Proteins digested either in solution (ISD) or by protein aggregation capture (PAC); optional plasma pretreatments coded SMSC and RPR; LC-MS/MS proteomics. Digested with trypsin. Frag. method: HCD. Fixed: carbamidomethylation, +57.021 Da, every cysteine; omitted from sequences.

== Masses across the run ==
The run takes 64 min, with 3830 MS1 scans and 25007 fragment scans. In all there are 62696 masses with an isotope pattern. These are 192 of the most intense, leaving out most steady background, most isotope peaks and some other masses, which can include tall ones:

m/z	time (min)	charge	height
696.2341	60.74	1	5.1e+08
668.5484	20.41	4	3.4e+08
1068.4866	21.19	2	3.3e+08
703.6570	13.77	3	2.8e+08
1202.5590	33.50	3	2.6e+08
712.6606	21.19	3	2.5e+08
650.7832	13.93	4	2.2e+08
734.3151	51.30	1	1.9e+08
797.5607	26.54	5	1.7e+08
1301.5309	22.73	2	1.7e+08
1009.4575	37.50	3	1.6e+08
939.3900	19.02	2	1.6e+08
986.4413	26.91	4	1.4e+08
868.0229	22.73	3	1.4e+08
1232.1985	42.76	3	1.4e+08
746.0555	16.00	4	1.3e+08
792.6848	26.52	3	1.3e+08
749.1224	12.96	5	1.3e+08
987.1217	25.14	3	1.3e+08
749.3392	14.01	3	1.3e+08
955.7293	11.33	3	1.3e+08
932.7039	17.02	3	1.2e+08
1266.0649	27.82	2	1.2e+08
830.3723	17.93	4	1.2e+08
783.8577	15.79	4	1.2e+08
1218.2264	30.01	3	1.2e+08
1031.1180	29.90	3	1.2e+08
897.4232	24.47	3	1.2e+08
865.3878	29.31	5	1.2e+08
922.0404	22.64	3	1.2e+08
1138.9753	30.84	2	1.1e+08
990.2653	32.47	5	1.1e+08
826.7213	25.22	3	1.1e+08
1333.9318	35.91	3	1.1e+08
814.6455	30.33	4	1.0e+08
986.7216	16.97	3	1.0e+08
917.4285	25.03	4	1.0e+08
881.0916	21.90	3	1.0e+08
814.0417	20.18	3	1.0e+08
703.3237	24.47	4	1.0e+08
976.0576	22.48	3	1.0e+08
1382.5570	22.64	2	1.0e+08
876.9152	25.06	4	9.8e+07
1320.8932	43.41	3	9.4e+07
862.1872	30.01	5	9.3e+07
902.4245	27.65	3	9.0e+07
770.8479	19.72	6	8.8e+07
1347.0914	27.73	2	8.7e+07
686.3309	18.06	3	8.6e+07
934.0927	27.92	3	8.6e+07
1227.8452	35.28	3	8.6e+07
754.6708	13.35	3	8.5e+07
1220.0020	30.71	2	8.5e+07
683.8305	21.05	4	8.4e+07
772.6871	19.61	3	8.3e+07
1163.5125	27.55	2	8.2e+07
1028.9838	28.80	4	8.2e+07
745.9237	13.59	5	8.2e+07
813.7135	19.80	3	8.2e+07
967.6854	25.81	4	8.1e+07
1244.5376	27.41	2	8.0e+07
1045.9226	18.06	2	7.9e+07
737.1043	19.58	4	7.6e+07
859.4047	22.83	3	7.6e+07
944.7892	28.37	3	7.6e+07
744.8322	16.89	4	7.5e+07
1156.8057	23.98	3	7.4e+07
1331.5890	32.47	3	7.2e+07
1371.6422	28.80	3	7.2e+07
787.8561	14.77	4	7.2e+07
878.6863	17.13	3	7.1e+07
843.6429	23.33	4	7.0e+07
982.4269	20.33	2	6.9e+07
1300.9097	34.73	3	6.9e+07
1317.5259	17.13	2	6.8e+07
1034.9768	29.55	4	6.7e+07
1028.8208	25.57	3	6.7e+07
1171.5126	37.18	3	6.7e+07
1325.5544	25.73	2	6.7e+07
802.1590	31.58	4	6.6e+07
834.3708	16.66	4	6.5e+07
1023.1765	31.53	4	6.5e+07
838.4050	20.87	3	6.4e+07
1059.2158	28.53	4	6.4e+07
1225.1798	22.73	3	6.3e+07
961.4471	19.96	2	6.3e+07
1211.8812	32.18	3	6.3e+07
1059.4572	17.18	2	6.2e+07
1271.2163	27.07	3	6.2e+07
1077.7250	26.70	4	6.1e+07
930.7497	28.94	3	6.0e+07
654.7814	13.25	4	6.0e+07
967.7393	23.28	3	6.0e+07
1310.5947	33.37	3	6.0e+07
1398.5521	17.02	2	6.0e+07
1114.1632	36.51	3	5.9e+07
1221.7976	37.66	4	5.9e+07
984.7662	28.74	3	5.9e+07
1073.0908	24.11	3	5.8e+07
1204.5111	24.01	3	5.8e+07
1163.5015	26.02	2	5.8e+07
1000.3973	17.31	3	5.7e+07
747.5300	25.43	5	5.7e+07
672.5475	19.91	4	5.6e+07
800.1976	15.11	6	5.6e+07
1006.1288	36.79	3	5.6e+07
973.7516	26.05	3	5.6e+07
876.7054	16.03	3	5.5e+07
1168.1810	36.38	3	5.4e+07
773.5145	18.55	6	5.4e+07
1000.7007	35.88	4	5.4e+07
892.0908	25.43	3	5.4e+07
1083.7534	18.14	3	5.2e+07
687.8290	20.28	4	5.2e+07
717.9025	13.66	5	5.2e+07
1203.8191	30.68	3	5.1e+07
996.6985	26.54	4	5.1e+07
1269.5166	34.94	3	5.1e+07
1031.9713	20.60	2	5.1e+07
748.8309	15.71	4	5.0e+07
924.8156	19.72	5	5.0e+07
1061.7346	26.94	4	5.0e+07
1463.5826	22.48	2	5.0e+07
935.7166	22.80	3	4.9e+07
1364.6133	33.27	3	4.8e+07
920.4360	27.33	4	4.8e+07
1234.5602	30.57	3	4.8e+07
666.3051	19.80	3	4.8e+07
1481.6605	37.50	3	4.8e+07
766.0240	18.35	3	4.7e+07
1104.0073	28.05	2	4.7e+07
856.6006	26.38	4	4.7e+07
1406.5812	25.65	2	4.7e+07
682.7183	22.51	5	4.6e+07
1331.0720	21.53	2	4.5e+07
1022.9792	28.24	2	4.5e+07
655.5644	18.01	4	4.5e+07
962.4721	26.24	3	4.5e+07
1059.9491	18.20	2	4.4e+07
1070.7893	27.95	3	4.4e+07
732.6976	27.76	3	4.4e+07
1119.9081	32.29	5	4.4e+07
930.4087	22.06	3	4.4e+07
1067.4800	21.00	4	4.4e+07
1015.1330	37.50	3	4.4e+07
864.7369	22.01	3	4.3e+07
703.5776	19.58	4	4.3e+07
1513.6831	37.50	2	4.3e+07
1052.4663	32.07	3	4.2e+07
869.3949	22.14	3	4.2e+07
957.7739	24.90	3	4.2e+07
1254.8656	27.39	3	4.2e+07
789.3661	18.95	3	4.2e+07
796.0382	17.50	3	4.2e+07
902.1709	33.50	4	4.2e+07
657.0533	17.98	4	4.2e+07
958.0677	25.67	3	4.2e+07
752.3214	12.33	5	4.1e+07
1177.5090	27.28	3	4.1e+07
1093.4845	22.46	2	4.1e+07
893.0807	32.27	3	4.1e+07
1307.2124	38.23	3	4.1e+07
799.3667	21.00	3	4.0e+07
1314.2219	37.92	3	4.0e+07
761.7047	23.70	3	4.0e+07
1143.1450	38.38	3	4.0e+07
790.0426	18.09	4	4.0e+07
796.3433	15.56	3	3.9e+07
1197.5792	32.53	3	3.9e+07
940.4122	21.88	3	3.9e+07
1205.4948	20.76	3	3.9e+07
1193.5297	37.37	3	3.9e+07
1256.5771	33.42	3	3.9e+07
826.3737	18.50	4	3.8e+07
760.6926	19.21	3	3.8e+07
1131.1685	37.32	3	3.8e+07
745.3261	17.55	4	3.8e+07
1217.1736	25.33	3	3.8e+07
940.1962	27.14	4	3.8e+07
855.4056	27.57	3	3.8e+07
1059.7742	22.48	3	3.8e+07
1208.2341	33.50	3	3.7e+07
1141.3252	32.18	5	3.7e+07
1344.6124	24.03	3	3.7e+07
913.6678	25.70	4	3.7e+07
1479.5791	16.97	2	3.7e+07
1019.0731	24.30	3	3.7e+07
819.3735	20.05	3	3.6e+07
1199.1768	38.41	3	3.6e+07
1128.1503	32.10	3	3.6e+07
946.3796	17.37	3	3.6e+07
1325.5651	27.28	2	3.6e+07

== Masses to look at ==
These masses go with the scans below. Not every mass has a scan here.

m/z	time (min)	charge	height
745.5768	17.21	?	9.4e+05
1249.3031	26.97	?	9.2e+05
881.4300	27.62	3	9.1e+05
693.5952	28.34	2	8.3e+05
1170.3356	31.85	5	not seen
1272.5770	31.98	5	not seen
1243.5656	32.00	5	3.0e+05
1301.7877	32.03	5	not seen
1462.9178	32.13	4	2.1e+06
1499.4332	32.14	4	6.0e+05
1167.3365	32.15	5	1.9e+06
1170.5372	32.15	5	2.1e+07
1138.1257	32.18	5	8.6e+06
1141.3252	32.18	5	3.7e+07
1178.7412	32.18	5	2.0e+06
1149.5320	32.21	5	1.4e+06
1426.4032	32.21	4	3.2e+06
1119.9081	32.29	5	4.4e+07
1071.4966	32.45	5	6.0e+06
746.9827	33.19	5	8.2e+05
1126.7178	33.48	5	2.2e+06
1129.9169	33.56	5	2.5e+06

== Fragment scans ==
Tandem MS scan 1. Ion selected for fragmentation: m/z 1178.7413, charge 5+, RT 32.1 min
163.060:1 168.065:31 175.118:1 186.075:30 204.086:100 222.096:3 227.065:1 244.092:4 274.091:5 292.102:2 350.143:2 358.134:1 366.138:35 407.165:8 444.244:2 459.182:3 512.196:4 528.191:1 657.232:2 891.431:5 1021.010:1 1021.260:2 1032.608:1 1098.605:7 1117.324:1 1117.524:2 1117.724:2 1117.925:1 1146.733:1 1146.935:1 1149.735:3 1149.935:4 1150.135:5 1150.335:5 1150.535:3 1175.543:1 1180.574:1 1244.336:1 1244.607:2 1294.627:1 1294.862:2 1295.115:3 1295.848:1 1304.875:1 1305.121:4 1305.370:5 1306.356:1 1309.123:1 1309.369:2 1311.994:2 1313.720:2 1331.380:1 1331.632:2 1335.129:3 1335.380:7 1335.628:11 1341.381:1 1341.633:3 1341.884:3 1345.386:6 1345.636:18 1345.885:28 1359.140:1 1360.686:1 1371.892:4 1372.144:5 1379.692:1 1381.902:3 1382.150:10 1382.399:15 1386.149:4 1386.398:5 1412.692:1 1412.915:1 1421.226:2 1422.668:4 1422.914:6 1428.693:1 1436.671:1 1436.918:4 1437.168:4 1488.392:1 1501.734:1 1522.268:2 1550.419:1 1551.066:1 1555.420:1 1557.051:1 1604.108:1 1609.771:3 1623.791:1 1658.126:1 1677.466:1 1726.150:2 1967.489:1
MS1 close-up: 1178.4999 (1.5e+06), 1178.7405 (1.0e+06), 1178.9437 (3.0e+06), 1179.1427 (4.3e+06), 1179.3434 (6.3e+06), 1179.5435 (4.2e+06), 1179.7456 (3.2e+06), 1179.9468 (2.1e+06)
Fragment annotation:
m/z 175.12: y1 +R
m/z 1098.61: y9
m/z 1313.72: y11 +SK
m/z 244.09: b2 +DQ
m/z 358.13: b3 +N
m/z 459.18: b4 +T
m/z 891.43: b8
m/z 227.07: b2-NH3
m/z 168.07: ox HexNAc-2H2O
m/z 186.08: ox HexNAc-H2O
m/z 204.09: ox HexNAc
m/z 366.14: ox HexHexNAc
m/z 512.20: ox HexHexNAcFuc
m/z 528.19: ox Hex2HexNAc
m/z 1311.99: Y1+++
m/z 1360.69: Y1+Fuc+++
m/z 1379.69: Y2+++
m/z 1967.49: Y1++
ID: DQNTPVVHPPPTPGSCGHGGVVNISKPSVVQLNWR plus an N-glycan near 2159 Da; its composition is open
Certainty: 0.90

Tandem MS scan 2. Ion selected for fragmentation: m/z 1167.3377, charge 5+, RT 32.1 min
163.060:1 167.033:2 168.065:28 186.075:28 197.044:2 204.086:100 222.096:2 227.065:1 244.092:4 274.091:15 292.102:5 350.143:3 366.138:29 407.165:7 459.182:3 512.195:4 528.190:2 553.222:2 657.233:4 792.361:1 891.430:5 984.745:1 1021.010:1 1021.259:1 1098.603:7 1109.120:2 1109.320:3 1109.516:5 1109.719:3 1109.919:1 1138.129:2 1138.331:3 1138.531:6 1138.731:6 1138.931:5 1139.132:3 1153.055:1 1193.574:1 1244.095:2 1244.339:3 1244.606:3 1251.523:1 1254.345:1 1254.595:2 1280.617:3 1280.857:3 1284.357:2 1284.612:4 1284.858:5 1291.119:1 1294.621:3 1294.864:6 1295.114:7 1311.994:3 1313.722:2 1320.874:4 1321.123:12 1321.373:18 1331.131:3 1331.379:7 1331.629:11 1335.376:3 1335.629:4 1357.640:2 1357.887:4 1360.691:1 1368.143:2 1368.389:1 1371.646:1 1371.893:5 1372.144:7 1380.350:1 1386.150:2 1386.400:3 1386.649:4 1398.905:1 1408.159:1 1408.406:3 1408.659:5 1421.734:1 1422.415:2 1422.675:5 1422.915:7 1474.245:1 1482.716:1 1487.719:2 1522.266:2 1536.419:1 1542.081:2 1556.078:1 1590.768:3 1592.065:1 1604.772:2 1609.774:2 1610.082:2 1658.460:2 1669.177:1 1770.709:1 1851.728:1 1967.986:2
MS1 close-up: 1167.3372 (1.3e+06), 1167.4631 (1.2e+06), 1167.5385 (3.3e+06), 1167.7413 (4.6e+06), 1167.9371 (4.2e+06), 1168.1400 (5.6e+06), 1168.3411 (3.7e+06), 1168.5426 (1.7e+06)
Fragment annotation: none made
ID: none found

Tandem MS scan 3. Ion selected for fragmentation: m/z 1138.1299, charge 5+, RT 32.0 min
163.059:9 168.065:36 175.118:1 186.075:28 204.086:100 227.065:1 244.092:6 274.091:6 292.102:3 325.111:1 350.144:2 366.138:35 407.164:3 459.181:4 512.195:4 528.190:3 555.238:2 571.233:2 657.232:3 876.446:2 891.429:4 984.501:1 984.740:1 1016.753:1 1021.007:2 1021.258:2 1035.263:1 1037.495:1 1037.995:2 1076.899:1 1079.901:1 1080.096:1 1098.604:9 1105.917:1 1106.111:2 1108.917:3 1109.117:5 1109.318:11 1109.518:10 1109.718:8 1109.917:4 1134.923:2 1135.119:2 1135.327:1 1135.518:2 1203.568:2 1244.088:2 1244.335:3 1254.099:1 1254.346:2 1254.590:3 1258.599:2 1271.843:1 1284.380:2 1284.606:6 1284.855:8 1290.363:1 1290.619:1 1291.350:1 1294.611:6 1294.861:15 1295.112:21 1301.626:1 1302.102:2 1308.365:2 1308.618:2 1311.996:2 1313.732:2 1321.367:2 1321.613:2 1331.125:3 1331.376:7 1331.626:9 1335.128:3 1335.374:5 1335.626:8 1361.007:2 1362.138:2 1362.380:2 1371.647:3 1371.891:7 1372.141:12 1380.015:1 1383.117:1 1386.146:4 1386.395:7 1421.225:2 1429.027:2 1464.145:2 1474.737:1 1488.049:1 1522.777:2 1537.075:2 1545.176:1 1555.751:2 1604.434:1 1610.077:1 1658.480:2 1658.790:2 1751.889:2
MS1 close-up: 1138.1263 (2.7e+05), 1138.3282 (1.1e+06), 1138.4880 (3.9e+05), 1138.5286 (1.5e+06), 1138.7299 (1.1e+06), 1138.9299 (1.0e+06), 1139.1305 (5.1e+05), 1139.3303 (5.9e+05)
Fragment annotation: none made
ID: unidentified

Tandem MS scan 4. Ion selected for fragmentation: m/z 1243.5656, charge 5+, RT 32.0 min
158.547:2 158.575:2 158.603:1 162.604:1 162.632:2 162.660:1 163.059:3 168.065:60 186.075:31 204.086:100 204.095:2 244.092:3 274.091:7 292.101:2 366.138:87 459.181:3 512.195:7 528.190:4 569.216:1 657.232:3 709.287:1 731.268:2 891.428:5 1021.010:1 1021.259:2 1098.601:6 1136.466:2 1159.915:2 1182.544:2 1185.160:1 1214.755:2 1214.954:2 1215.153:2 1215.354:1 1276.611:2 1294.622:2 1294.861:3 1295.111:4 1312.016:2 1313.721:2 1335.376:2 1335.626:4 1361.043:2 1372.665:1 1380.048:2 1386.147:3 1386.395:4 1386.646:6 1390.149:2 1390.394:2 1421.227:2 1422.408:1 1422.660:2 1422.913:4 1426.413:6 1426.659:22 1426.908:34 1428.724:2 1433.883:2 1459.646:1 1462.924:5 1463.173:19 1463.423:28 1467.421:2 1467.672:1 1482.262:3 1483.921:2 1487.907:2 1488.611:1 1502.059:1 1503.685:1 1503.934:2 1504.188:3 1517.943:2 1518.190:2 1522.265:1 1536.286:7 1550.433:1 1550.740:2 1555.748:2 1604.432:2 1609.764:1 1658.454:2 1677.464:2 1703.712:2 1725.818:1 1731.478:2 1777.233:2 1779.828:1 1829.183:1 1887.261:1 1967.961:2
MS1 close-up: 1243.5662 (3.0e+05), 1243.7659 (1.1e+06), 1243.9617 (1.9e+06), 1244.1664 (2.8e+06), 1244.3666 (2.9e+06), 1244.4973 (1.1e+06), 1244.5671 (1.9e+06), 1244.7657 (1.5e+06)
Fragment annotation: none made
ID: unassigned

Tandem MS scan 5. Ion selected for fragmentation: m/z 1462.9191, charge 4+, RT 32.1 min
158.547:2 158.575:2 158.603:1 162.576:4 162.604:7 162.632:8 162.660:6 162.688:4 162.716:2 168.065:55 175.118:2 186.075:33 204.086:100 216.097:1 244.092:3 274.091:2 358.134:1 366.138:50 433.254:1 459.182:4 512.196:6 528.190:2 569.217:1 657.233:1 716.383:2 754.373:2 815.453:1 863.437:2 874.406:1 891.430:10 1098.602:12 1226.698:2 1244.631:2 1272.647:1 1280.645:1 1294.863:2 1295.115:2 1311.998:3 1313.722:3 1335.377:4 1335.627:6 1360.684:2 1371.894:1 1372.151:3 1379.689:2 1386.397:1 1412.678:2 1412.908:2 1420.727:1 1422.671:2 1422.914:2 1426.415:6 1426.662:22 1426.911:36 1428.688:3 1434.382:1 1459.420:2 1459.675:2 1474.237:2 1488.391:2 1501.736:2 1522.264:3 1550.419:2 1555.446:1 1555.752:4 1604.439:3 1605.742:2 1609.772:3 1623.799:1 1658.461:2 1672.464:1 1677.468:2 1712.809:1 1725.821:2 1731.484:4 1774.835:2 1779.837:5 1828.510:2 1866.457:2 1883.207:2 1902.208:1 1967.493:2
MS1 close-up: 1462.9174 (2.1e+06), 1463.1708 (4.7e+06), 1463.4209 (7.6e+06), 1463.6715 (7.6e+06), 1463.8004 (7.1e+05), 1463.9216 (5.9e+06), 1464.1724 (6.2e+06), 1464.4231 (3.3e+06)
Fragment annotation:
m/z 175.12: y1 +R
m/z 716.38: y5
m/z 815.45: y6 +V
m/z 1098.60: y9 +PSV
m/z 1226.70: y10 +K
m/z 1313.72: y11 +S
m/z 1420.73: y27++
m/z 244.09: b2 +DQ
m/z 358.13: b3 +N
m/z 459.18: b4 +T
m/z 754.37: b7 +PVV
m/z 891.43: b8 +H
m/z 874.41: b8-NH3
m/z 216.10: a2
m/z 863.44: a8
m/z 168.07: ox HexNAc-2H2O
m/z 186.08: ox HexNAc-H2O
m/z 204.09: ox HexNAc
m/z 366.14: ox HexHexNAc
m/z 512.20: ox HexHexNAcFuc
m/z 528.19: ox Hex2HexNAc
m/z 1312.00: Y1+++
m/z 1360.68: Y1+Fuc+++
m/z 1379.69: Y2+++
m/z 1967.49: Y1++
m/z 433.25: int. PVVH
ID: DQNTPVVHPPPTPGSCGHGGVVNISKPSVVQLNWR carrying about 2118 Da of N-glycan of unsettled composition
Certainty: 0.90

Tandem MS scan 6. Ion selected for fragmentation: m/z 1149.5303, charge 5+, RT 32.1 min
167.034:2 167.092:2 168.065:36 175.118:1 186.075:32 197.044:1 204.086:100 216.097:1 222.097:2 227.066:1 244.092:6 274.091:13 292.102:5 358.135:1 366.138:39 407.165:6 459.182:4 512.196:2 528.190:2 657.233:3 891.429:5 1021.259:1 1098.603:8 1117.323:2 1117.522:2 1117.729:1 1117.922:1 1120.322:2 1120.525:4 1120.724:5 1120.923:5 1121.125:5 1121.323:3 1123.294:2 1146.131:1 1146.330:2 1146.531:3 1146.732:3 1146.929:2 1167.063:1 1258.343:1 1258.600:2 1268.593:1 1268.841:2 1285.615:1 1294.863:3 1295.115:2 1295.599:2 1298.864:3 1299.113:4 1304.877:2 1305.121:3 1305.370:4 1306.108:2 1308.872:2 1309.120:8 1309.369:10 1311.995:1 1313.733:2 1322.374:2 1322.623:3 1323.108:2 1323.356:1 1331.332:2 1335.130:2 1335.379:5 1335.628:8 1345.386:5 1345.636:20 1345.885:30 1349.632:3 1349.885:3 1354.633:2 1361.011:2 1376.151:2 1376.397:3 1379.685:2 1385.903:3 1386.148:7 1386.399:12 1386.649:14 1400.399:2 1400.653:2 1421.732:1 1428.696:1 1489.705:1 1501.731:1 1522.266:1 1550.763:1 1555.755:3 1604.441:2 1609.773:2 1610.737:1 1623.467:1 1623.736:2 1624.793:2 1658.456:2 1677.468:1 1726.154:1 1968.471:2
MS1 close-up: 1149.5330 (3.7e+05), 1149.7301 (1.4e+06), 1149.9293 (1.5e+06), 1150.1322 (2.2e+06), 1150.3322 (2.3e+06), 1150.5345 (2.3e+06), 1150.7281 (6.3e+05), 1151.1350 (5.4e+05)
Fragment annotation:
m/z 175.12: y1 +R
m/z 1098.60: y9
m/z 1313.73: y11 +SK
m/z 244.09: b2 +DQ
m/z 358.14: b3 +N
m/z 459.18: b4 +T
m/z 891.43: b8
m/z 227.07: b2-NH3
m/z 216.10: a2
m/z 168.07: ox HexNAc-2H2O
m/z 186.08: ox HexNAc-H2O
m/z 204.09: ox HexNAc
m/z 366.14: ox HexHexNAc
m/z 512.20: ox HexHexNAcFuc
m/z 528.19: ox Hex2HexNAc
m/z 1312.00: Y1+++
m/z 1379.69: Y2+++
ID: DQNTPVVHPPPTPGSCGHGGVVNISKPSVVQLNWR carrying about 2013 Da of N-glycan of unsettled composition
Certainty: 0.90

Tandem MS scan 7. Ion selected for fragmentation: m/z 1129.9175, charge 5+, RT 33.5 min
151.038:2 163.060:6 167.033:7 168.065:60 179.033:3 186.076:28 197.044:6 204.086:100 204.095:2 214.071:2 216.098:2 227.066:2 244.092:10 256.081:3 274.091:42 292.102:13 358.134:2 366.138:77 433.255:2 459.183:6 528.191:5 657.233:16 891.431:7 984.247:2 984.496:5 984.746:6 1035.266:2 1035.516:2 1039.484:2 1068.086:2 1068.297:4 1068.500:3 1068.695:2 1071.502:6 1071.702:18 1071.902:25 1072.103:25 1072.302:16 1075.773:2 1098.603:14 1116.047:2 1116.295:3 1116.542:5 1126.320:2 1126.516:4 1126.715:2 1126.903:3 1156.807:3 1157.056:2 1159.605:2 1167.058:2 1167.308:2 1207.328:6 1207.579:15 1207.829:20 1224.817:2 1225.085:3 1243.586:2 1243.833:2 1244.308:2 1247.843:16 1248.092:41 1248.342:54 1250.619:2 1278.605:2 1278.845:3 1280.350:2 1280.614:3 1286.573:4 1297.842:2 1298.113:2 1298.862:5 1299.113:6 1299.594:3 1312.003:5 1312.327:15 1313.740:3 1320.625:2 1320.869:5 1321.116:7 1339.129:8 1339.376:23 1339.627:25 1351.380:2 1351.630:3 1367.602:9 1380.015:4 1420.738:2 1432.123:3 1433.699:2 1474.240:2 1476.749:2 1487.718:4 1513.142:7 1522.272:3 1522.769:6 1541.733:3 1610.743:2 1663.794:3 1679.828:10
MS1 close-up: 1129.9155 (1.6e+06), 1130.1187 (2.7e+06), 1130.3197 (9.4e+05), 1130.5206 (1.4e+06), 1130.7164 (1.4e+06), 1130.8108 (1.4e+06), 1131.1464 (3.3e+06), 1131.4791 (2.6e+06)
Fragment annotation: none made
ID: not identified

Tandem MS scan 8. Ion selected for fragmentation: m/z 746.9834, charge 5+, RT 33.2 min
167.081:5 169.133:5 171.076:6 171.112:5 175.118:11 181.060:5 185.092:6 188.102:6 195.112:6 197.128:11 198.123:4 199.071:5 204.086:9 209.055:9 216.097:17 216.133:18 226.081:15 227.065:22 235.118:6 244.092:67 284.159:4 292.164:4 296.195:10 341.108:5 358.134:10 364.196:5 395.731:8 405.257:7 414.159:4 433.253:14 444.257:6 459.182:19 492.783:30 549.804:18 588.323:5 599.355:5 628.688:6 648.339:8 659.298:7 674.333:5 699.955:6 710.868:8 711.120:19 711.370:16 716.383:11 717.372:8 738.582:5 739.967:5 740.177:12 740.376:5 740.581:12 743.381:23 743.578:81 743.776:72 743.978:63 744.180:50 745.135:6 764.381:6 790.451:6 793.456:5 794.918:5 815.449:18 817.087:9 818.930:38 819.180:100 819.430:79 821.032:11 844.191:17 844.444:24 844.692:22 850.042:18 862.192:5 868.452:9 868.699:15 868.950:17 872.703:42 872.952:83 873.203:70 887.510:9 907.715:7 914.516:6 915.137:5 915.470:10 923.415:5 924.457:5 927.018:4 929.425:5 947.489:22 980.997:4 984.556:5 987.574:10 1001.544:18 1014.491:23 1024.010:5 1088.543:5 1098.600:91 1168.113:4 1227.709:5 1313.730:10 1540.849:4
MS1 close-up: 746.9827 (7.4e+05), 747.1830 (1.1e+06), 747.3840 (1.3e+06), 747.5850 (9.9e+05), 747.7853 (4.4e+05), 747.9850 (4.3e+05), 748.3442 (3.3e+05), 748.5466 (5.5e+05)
Fragment annotation:
m/z 175.12: y1 +R
m/z 588.32: y4 +LNW
m/z 716.38: y5 +Q
m/z 815.45: y6 +V
m/z 914.52: y7 +V
m/z 1001.54: y8 +S
m/z 1098.60: y9 +P
m/z 549.80: y9++
m/z 1313.73: y11 +SK
m/z 1540.85: y13 +NI
m/z 927.02: y17++
m/z 915.14: y26+++
m/z 947.49: y27+++ +P
m/z 244.09: b2 +DQ
m/z 358.13: b3 +N
m/z 459.18: b4 +T
m/z 226.08: b2-H2O
m/z 227.07: b2-NH3
m/z 341.11: b3-NH3
m/z 216.10: a2
m/z 743.38: precursor-H2O^5
m/z 743.58: precursor-NH3^5
m/z 284.16: int. PSV
m/z 292.16: int. PPP
m/z 296.20: int. PVV
m/z 433.25: int. PVVH
m/z 743.78: precursor-NH3^5 M+1
m/z 743.98: precursor-NH3^5 M+2
m/z 744.18: precursor-NH3^5 M+3
m/z 915.47: y26+++ M+1
ID: DQNTPVVHPPPTPGSCGHGGVVNISKPSVVQLNWR
Certainty: 0.90

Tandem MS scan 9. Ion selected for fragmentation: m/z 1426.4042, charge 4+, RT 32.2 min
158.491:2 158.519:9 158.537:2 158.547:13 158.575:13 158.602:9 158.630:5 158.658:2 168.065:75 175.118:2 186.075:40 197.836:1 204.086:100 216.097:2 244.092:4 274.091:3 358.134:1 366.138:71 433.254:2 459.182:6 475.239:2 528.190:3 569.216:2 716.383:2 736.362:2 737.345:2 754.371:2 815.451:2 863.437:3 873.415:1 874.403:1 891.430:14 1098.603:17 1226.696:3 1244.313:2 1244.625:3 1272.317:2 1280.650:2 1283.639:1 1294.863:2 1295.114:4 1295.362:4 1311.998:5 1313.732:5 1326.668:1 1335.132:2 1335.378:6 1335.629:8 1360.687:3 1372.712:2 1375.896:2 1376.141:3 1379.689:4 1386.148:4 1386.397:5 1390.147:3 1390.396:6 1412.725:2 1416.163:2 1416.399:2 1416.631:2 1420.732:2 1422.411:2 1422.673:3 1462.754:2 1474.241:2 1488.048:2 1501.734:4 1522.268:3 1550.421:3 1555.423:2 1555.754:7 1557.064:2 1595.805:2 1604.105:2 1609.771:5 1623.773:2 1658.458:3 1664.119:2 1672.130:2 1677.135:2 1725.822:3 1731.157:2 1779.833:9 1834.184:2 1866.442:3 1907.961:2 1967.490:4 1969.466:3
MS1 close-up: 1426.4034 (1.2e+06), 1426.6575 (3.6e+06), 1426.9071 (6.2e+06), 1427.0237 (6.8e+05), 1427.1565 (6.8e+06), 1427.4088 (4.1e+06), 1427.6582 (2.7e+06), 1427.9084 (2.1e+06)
Fragment annotation:
m/z 175.12: y1 +R
m/z 475.24: y3 +NW
m/z 716.38: y5 +QL
m/z 815.45: y6 +V
m/z 1098.60: y9 +PSV
m/z 1226.70: y10 +K
m/z 1313.73: y11 +S
m/z 1420.73: y27++
m/z 244.09: b2 +DQ
m/z 358.13: b3 +N
m/z 459.18: b4 +T
m/z 754.37: b7 +PVV
m/z 891.43: b8 +H
m/z 1283.64: b12
m/z 736.36: b7-H2O
m/z 737.35: b7-NH3
m/z 873.42: b8-H2O
m/z 874.40: b8-NH3
m/z 216.10: a2
m/z 863.44: a8
m/z 168.07: ox HexNAc-2H2O
m/z 186.08: ox HexNAc-H2O
m/z 204.09: ox HexNAc
m/z 366.14: ox HexHexNAc
m/z 528.19: ox Hex2HexNAc
m/z 1312.00: Y1+++
m/z 1360.69: Y1+Fuc+++
m/z 1379.69: Y2+++
m/z 1967.49: Y1++
m/z 433.25: int. PVVH
ID: DQNTPVVHPPPTPGSCGHGGVVN[Glycan:HexNAc5Hex5Fuc1]ISKPSVVQLNWR
Certainty: 0.90

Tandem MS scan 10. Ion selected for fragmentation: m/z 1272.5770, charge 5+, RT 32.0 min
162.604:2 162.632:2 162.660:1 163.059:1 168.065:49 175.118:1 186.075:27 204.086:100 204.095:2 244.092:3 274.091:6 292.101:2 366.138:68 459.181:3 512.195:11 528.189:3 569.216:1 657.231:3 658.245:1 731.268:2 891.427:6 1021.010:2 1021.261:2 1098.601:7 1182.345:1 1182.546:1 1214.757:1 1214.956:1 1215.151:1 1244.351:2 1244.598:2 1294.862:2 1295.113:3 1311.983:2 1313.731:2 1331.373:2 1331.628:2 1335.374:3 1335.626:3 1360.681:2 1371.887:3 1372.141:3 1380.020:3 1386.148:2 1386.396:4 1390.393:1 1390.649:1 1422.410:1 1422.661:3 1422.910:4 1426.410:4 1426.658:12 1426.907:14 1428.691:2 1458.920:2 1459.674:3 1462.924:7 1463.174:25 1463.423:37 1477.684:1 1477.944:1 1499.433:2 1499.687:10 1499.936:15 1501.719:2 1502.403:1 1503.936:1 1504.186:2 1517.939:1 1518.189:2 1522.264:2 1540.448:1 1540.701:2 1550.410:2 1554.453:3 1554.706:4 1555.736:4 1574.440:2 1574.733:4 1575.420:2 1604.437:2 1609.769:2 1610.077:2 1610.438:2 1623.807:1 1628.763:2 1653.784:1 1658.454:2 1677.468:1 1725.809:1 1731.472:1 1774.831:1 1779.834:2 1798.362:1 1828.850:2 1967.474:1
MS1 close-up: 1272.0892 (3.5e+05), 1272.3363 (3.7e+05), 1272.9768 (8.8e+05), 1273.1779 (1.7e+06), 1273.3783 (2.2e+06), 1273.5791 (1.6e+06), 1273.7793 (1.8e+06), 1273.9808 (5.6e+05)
Fragment annotation: none made
ID: none found

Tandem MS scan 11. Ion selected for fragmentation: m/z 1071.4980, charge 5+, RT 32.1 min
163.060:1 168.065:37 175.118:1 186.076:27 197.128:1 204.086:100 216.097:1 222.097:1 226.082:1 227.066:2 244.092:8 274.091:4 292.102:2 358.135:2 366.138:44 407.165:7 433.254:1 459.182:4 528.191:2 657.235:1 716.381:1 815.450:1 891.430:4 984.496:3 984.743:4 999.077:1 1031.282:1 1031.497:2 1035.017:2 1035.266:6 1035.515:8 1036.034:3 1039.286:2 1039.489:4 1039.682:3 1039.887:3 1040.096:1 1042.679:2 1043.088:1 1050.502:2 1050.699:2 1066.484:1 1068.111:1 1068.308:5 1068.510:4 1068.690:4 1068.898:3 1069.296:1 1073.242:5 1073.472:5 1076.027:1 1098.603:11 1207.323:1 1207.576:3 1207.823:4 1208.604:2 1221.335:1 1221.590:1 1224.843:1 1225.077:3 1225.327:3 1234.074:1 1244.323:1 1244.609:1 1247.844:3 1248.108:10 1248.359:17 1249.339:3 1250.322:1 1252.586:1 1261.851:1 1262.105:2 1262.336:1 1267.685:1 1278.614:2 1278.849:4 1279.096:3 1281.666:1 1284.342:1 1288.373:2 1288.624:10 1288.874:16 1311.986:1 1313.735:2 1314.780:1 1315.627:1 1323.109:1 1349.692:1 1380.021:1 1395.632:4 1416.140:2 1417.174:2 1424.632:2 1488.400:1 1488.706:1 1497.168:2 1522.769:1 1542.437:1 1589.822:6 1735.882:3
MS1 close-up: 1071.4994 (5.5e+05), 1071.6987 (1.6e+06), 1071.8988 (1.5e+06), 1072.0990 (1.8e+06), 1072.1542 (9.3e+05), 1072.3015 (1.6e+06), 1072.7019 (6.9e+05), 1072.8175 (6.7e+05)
Fragment annotation:
m/z 175.12: y1 +R
m/z 716.38: y5
m/z 815.45: y6 +V
m/z 1098.60: y9 +PSV
m/z 1313.74: y11 +SK
m/z 244.09: b2 +DQ
m/z 358.14: b3 +N
m/z 459.18: b4 +T
m/z 891.43: b8
m/z 1735.88: y33-NH3++
m/z 226.08: b2-H2O
m/z 227.07: b2-NH3
m/z 1068.51: b10-NH3
m/z 216.10: a2
m/z 168.07: ox HexNAc-2H2O
m/z 186.08: ox HexNAc-H2O
m/z 204.09: ox HexNAc
m/z 366.14: ox HexHexNAc
m/z 528.19: ox Hex2HexNAc
m/z 1035.02: Y2++++
m/z 1311.99: Y1+++
m/z 197.13: int. PV
m/z 433.25: int. PVVH
m/z 1035.27: Y2++++ M+1
m/z 1035.52: Y2++++ M+2
ID: DQNTPVVHPPPTPGSCGHGGVVNISKPSVVQLNWR with an N-glycan of about 1623 Da, composition not settled
Certainty: 0.90

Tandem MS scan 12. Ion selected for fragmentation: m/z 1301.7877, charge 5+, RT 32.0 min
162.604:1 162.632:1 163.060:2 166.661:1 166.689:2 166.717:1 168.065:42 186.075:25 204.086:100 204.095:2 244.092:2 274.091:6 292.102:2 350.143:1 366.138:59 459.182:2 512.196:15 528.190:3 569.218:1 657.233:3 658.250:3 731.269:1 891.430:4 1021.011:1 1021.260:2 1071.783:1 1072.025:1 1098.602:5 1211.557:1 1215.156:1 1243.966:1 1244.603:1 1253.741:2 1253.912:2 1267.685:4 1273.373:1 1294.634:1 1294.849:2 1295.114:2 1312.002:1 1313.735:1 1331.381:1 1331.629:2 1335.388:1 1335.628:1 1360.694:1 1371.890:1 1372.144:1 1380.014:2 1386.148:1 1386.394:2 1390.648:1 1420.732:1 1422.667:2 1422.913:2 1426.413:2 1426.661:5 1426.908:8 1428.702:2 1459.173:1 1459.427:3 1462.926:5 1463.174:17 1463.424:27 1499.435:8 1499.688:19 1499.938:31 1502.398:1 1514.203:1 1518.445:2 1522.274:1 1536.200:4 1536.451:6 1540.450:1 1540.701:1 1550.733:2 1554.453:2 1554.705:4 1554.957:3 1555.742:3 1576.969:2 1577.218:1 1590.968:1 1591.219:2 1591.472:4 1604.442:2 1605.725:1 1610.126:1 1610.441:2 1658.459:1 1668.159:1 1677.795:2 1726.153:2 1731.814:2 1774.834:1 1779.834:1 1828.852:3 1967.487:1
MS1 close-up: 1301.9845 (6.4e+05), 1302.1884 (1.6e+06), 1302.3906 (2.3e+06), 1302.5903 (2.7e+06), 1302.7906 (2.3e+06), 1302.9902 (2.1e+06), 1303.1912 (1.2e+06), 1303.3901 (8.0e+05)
Fragment annotation: none made
ID: no confident match

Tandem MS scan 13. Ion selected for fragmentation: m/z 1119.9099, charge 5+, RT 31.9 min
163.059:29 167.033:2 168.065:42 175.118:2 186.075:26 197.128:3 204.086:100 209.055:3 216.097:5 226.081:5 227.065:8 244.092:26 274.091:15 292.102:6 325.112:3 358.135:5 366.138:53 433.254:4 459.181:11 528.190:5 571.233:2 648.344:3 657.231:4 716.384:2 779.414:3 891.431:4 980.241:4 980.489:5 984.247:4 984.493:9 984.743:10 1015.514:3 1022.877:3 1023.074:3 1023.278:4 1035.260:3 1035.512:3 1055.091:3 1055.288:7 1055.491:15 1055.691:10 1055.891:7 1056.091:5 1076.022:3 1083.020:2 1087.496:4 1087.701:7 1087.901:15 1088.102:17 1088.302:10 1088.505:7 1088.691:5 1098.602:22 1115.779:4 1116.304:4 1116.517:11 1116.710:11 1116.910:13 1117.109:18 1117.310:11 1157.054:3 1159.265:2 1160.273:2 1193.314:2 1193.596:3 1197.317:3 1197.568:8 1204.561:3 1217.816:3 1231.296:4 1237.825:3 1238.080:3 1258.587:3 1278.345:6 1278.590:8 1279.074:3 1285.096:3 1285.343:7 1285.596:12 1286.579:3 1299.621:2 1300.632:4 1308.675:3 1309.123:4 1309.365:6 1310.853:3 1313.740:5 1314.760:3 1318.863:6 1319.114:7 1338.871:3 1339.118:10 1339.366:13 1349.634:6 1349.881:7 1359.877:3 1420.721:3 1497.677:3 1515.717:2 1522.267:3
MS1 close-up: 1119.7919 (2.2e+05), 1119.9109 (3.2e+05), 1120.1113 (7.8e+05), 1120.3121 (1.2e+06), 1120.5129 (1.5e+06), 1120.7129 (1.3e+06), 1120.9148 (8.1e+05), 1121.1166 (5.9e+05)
Fragment annotation: none made
ID: not identified

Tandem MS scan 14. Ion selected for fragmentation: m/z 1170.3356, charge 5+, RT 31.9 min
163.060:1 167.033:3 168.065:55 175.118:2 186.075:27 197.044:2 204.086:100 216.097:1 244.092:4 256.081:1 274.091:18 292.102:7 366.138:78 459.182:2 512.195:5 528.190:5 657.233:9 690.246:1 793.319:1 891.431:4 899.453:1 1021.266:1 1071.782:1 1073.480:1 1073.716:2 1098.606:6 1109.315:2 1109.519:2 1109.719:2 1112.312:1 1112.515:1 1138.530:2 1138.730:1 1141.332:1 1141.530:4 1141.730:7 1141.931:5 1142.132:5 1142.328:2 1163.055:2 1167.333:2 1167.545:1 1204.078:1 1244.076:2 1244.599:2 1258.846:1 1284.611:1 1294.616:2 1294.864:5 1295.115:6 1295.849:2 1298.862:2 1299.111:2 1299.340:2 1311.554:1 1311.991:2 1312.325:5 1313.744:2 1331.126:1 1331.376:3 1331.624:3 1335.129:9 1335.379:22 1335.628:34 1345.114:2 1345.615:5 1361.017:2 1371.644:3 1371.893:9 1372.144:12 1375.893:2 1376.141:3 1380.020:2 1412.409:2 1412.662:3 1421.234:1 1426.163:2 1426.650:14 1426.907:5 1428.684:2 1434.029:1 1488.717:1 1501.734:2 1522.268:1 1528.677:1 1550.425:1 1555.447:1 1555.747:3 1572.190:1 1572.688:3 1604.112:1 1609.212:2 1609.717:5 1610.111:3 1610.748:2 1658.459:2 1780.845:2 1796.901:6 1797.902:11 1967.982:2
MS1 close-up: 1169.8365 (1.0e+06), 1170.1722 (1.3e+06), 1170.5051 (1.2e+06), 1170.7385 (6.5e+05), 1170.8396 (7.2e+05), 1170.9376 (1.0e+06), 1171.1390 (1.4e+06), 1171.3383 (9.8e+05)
Fragment annotation: none made
ID: no peptide assigned

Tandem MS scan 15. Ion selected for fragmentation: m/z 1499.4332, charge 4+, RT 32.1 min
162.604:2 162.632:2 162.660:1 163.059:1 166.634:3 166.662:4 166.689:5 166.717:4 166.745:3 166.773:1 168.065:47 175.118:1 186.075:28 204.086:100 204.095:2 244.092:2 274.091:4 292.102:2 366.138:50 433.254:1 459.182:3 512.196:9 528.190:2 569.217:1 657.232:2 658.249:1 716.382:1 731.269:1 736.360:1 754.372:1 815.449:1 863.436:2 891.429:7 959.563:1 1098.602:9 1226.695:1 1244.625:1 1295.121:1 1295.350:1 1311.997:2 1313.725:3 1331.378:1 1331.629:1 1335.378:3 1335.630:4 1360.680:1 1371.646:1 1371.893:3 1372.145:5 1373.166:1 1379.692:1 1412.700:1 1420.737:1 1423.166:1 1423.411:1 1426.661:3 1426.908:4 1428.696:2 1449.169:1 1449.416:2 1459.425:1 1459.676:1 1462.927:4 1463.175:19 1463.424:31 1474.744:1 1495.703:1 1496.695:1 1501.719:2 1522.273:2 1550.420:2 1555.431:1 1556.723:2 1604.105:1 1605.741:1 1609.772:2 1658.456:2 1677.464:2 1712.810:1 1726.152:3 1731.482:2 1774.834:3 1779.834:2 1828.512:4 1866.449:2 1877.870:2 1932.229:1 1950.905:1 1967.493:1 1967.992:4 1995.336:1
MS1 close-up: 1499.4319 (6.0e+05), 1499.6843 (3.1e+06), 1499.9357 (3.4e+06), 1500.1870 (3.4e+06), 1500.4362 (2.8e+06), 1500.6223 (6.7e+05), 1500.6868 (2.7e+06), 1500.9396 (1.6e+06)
Fragment annotation:
m/z 175.12: y1 +R
m/z 716.38: y5
m/z 815.45: y6 +V
m/z 1098.60: y9 +PSV
m/z 1226.70: y10 +K
m/z 1313.73: y11 +S
m/z 1420.74: y27++
m/z 244.09: b2 +DQ
m/z 459.18: b4 +NT
m/z 754.37: b7 +PVV
m/z 891.43: b8 +H
m/z 736.36: b7-H2O
m/z 863.44: a8
m/z 168.07: ox HexNAc-2H2O
m/z 186.08: ox HexNAc-H2O
m/z 204.09: ox HexNAc
m/z 274.09: ox NeuAc-H2O
m/z 292.10: ox NeuAc
m/z 366.14: ox HexHexNAc
m/z 512.20: ox HexHexNAcFuc
m/z 528.19: ox Hex2HexNAc
m/z 657.23: ox HexHexNAcNeuAc
m/z 1312.00: Y1+++
m/z 1360.68: Y1+Fuc+++
m/z 1379.69: Y2+++
m/z 1967.49: Y1++
m/z 433.25: int. PVVH
m/z 1967.99: Y1++ M+1
ID: DQNTPVVHPPPTPGSCGHGGVVN[Glycan:HexNAc5Hex5Fuc1NeuAc1]ISKPSVVQLNWR isolated at M+1
Certainty: 0.90

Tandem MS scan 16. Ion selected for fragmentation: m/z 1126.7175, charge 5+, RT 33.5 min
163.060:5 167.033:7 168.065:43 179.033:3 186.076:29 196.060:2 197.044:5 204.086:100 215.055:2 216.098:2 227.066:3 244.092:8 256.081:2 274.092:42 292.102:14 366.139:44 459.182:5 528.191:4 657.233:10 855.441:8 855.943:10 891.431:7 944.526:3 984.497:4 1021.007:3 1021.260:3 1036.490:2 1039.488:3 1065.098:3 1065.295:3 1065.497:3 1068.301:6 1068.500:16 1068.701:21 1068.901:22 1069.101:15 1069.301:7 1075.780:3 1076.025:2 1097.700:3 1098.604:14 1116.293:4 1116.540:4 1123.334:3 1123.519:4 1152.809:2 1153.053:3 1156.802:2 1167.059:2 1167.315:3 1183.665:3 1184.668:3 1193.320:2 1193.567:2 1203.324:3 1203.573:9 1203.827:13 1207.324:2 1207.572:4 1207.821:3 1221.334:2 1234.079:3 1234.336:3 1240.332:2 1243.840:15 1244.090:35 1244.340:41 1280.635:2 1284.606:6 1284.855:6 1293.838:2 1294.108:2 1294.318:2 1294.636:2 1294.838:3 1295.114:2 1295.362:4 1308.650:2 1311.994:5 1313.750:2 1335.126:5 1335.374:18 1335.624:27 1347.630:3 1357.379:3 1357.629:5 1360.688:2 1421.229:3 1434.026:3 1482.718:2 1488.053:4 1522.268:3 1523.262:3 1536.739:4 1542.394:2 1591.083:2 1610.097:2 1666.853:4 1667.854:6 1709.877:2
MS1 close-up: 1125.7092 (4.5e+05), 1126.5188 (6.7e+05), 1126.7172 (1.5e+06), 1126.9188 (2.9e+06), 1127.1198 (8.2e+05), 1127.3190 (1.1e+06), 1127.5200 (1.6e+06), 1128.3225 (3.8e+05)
Fragment annotation: none made
ID: unknown

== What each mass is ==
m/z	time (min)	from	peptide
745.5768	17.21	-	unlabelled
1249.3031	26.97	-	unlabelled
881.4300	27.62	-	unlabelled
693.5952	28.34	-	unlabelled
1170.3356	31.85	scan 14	unlabelled
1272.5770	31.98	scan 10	unlabelled
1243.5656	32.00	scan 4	unlabelled
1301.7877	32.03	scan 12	unlabelled
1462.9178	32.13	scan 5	DQNTPVVHPPPTPGSCGHGGVVNISKPSVVQLNWR plus an N-glycan near 2118 Da; its composition is open
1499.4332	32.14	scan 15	DQNTPVVHPPPTPGSCGHGGVVN[Glycan:HexNAc5Hex5Fuc1NeuAc1]ISKPSVVQLNWR isolated at M+1
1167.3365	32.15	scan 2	unlabelled
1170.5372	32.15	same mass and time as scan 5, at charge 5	DQNTPVVHPPPTPGSCGHGGVVNISKPSVVQLNWR carrying about 2118 Da of N-glycan of unsettled composition
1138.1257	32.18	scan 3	unlabelled
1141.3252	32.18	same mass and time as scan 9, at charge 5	DQNTPVVHPPPTPGSCGHGGVVN[Glycan:HexNAc5Hex5Fuc1]ISKPSVVQLNWR
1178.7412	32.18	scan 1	DQNTPVVHPPPTPGSCGHGGVVNISKPSVVQLNWR carrying about 2159 Da of N-glycan of unsettled composition
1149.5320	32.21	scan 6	DQNTPVVHPPPTPGSCGHGGVVNISKPSVVQLNWR, glycosylated (about 2013 Da of glycan, composition uncertain)
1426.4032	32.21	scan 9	DQNTPVVHPPPTPGSCGHGGVVN[Glycan:HexNAc5Hex5Fuc1]ISKPSVVQLNWR
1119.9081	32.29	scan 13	unlabelled
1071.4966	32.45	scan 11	DQNTPVVHPPPTPGSCGHGGVVNISKPSVVQLNWR with an N-glycan of about 1623 Da, composition not settled
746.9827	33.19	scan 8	DQNTPVVHPPPTPGSCGHGGVVNISKPSVVQLNWR
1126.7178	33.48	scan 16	unlabelled
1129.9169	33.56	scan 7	unlabelled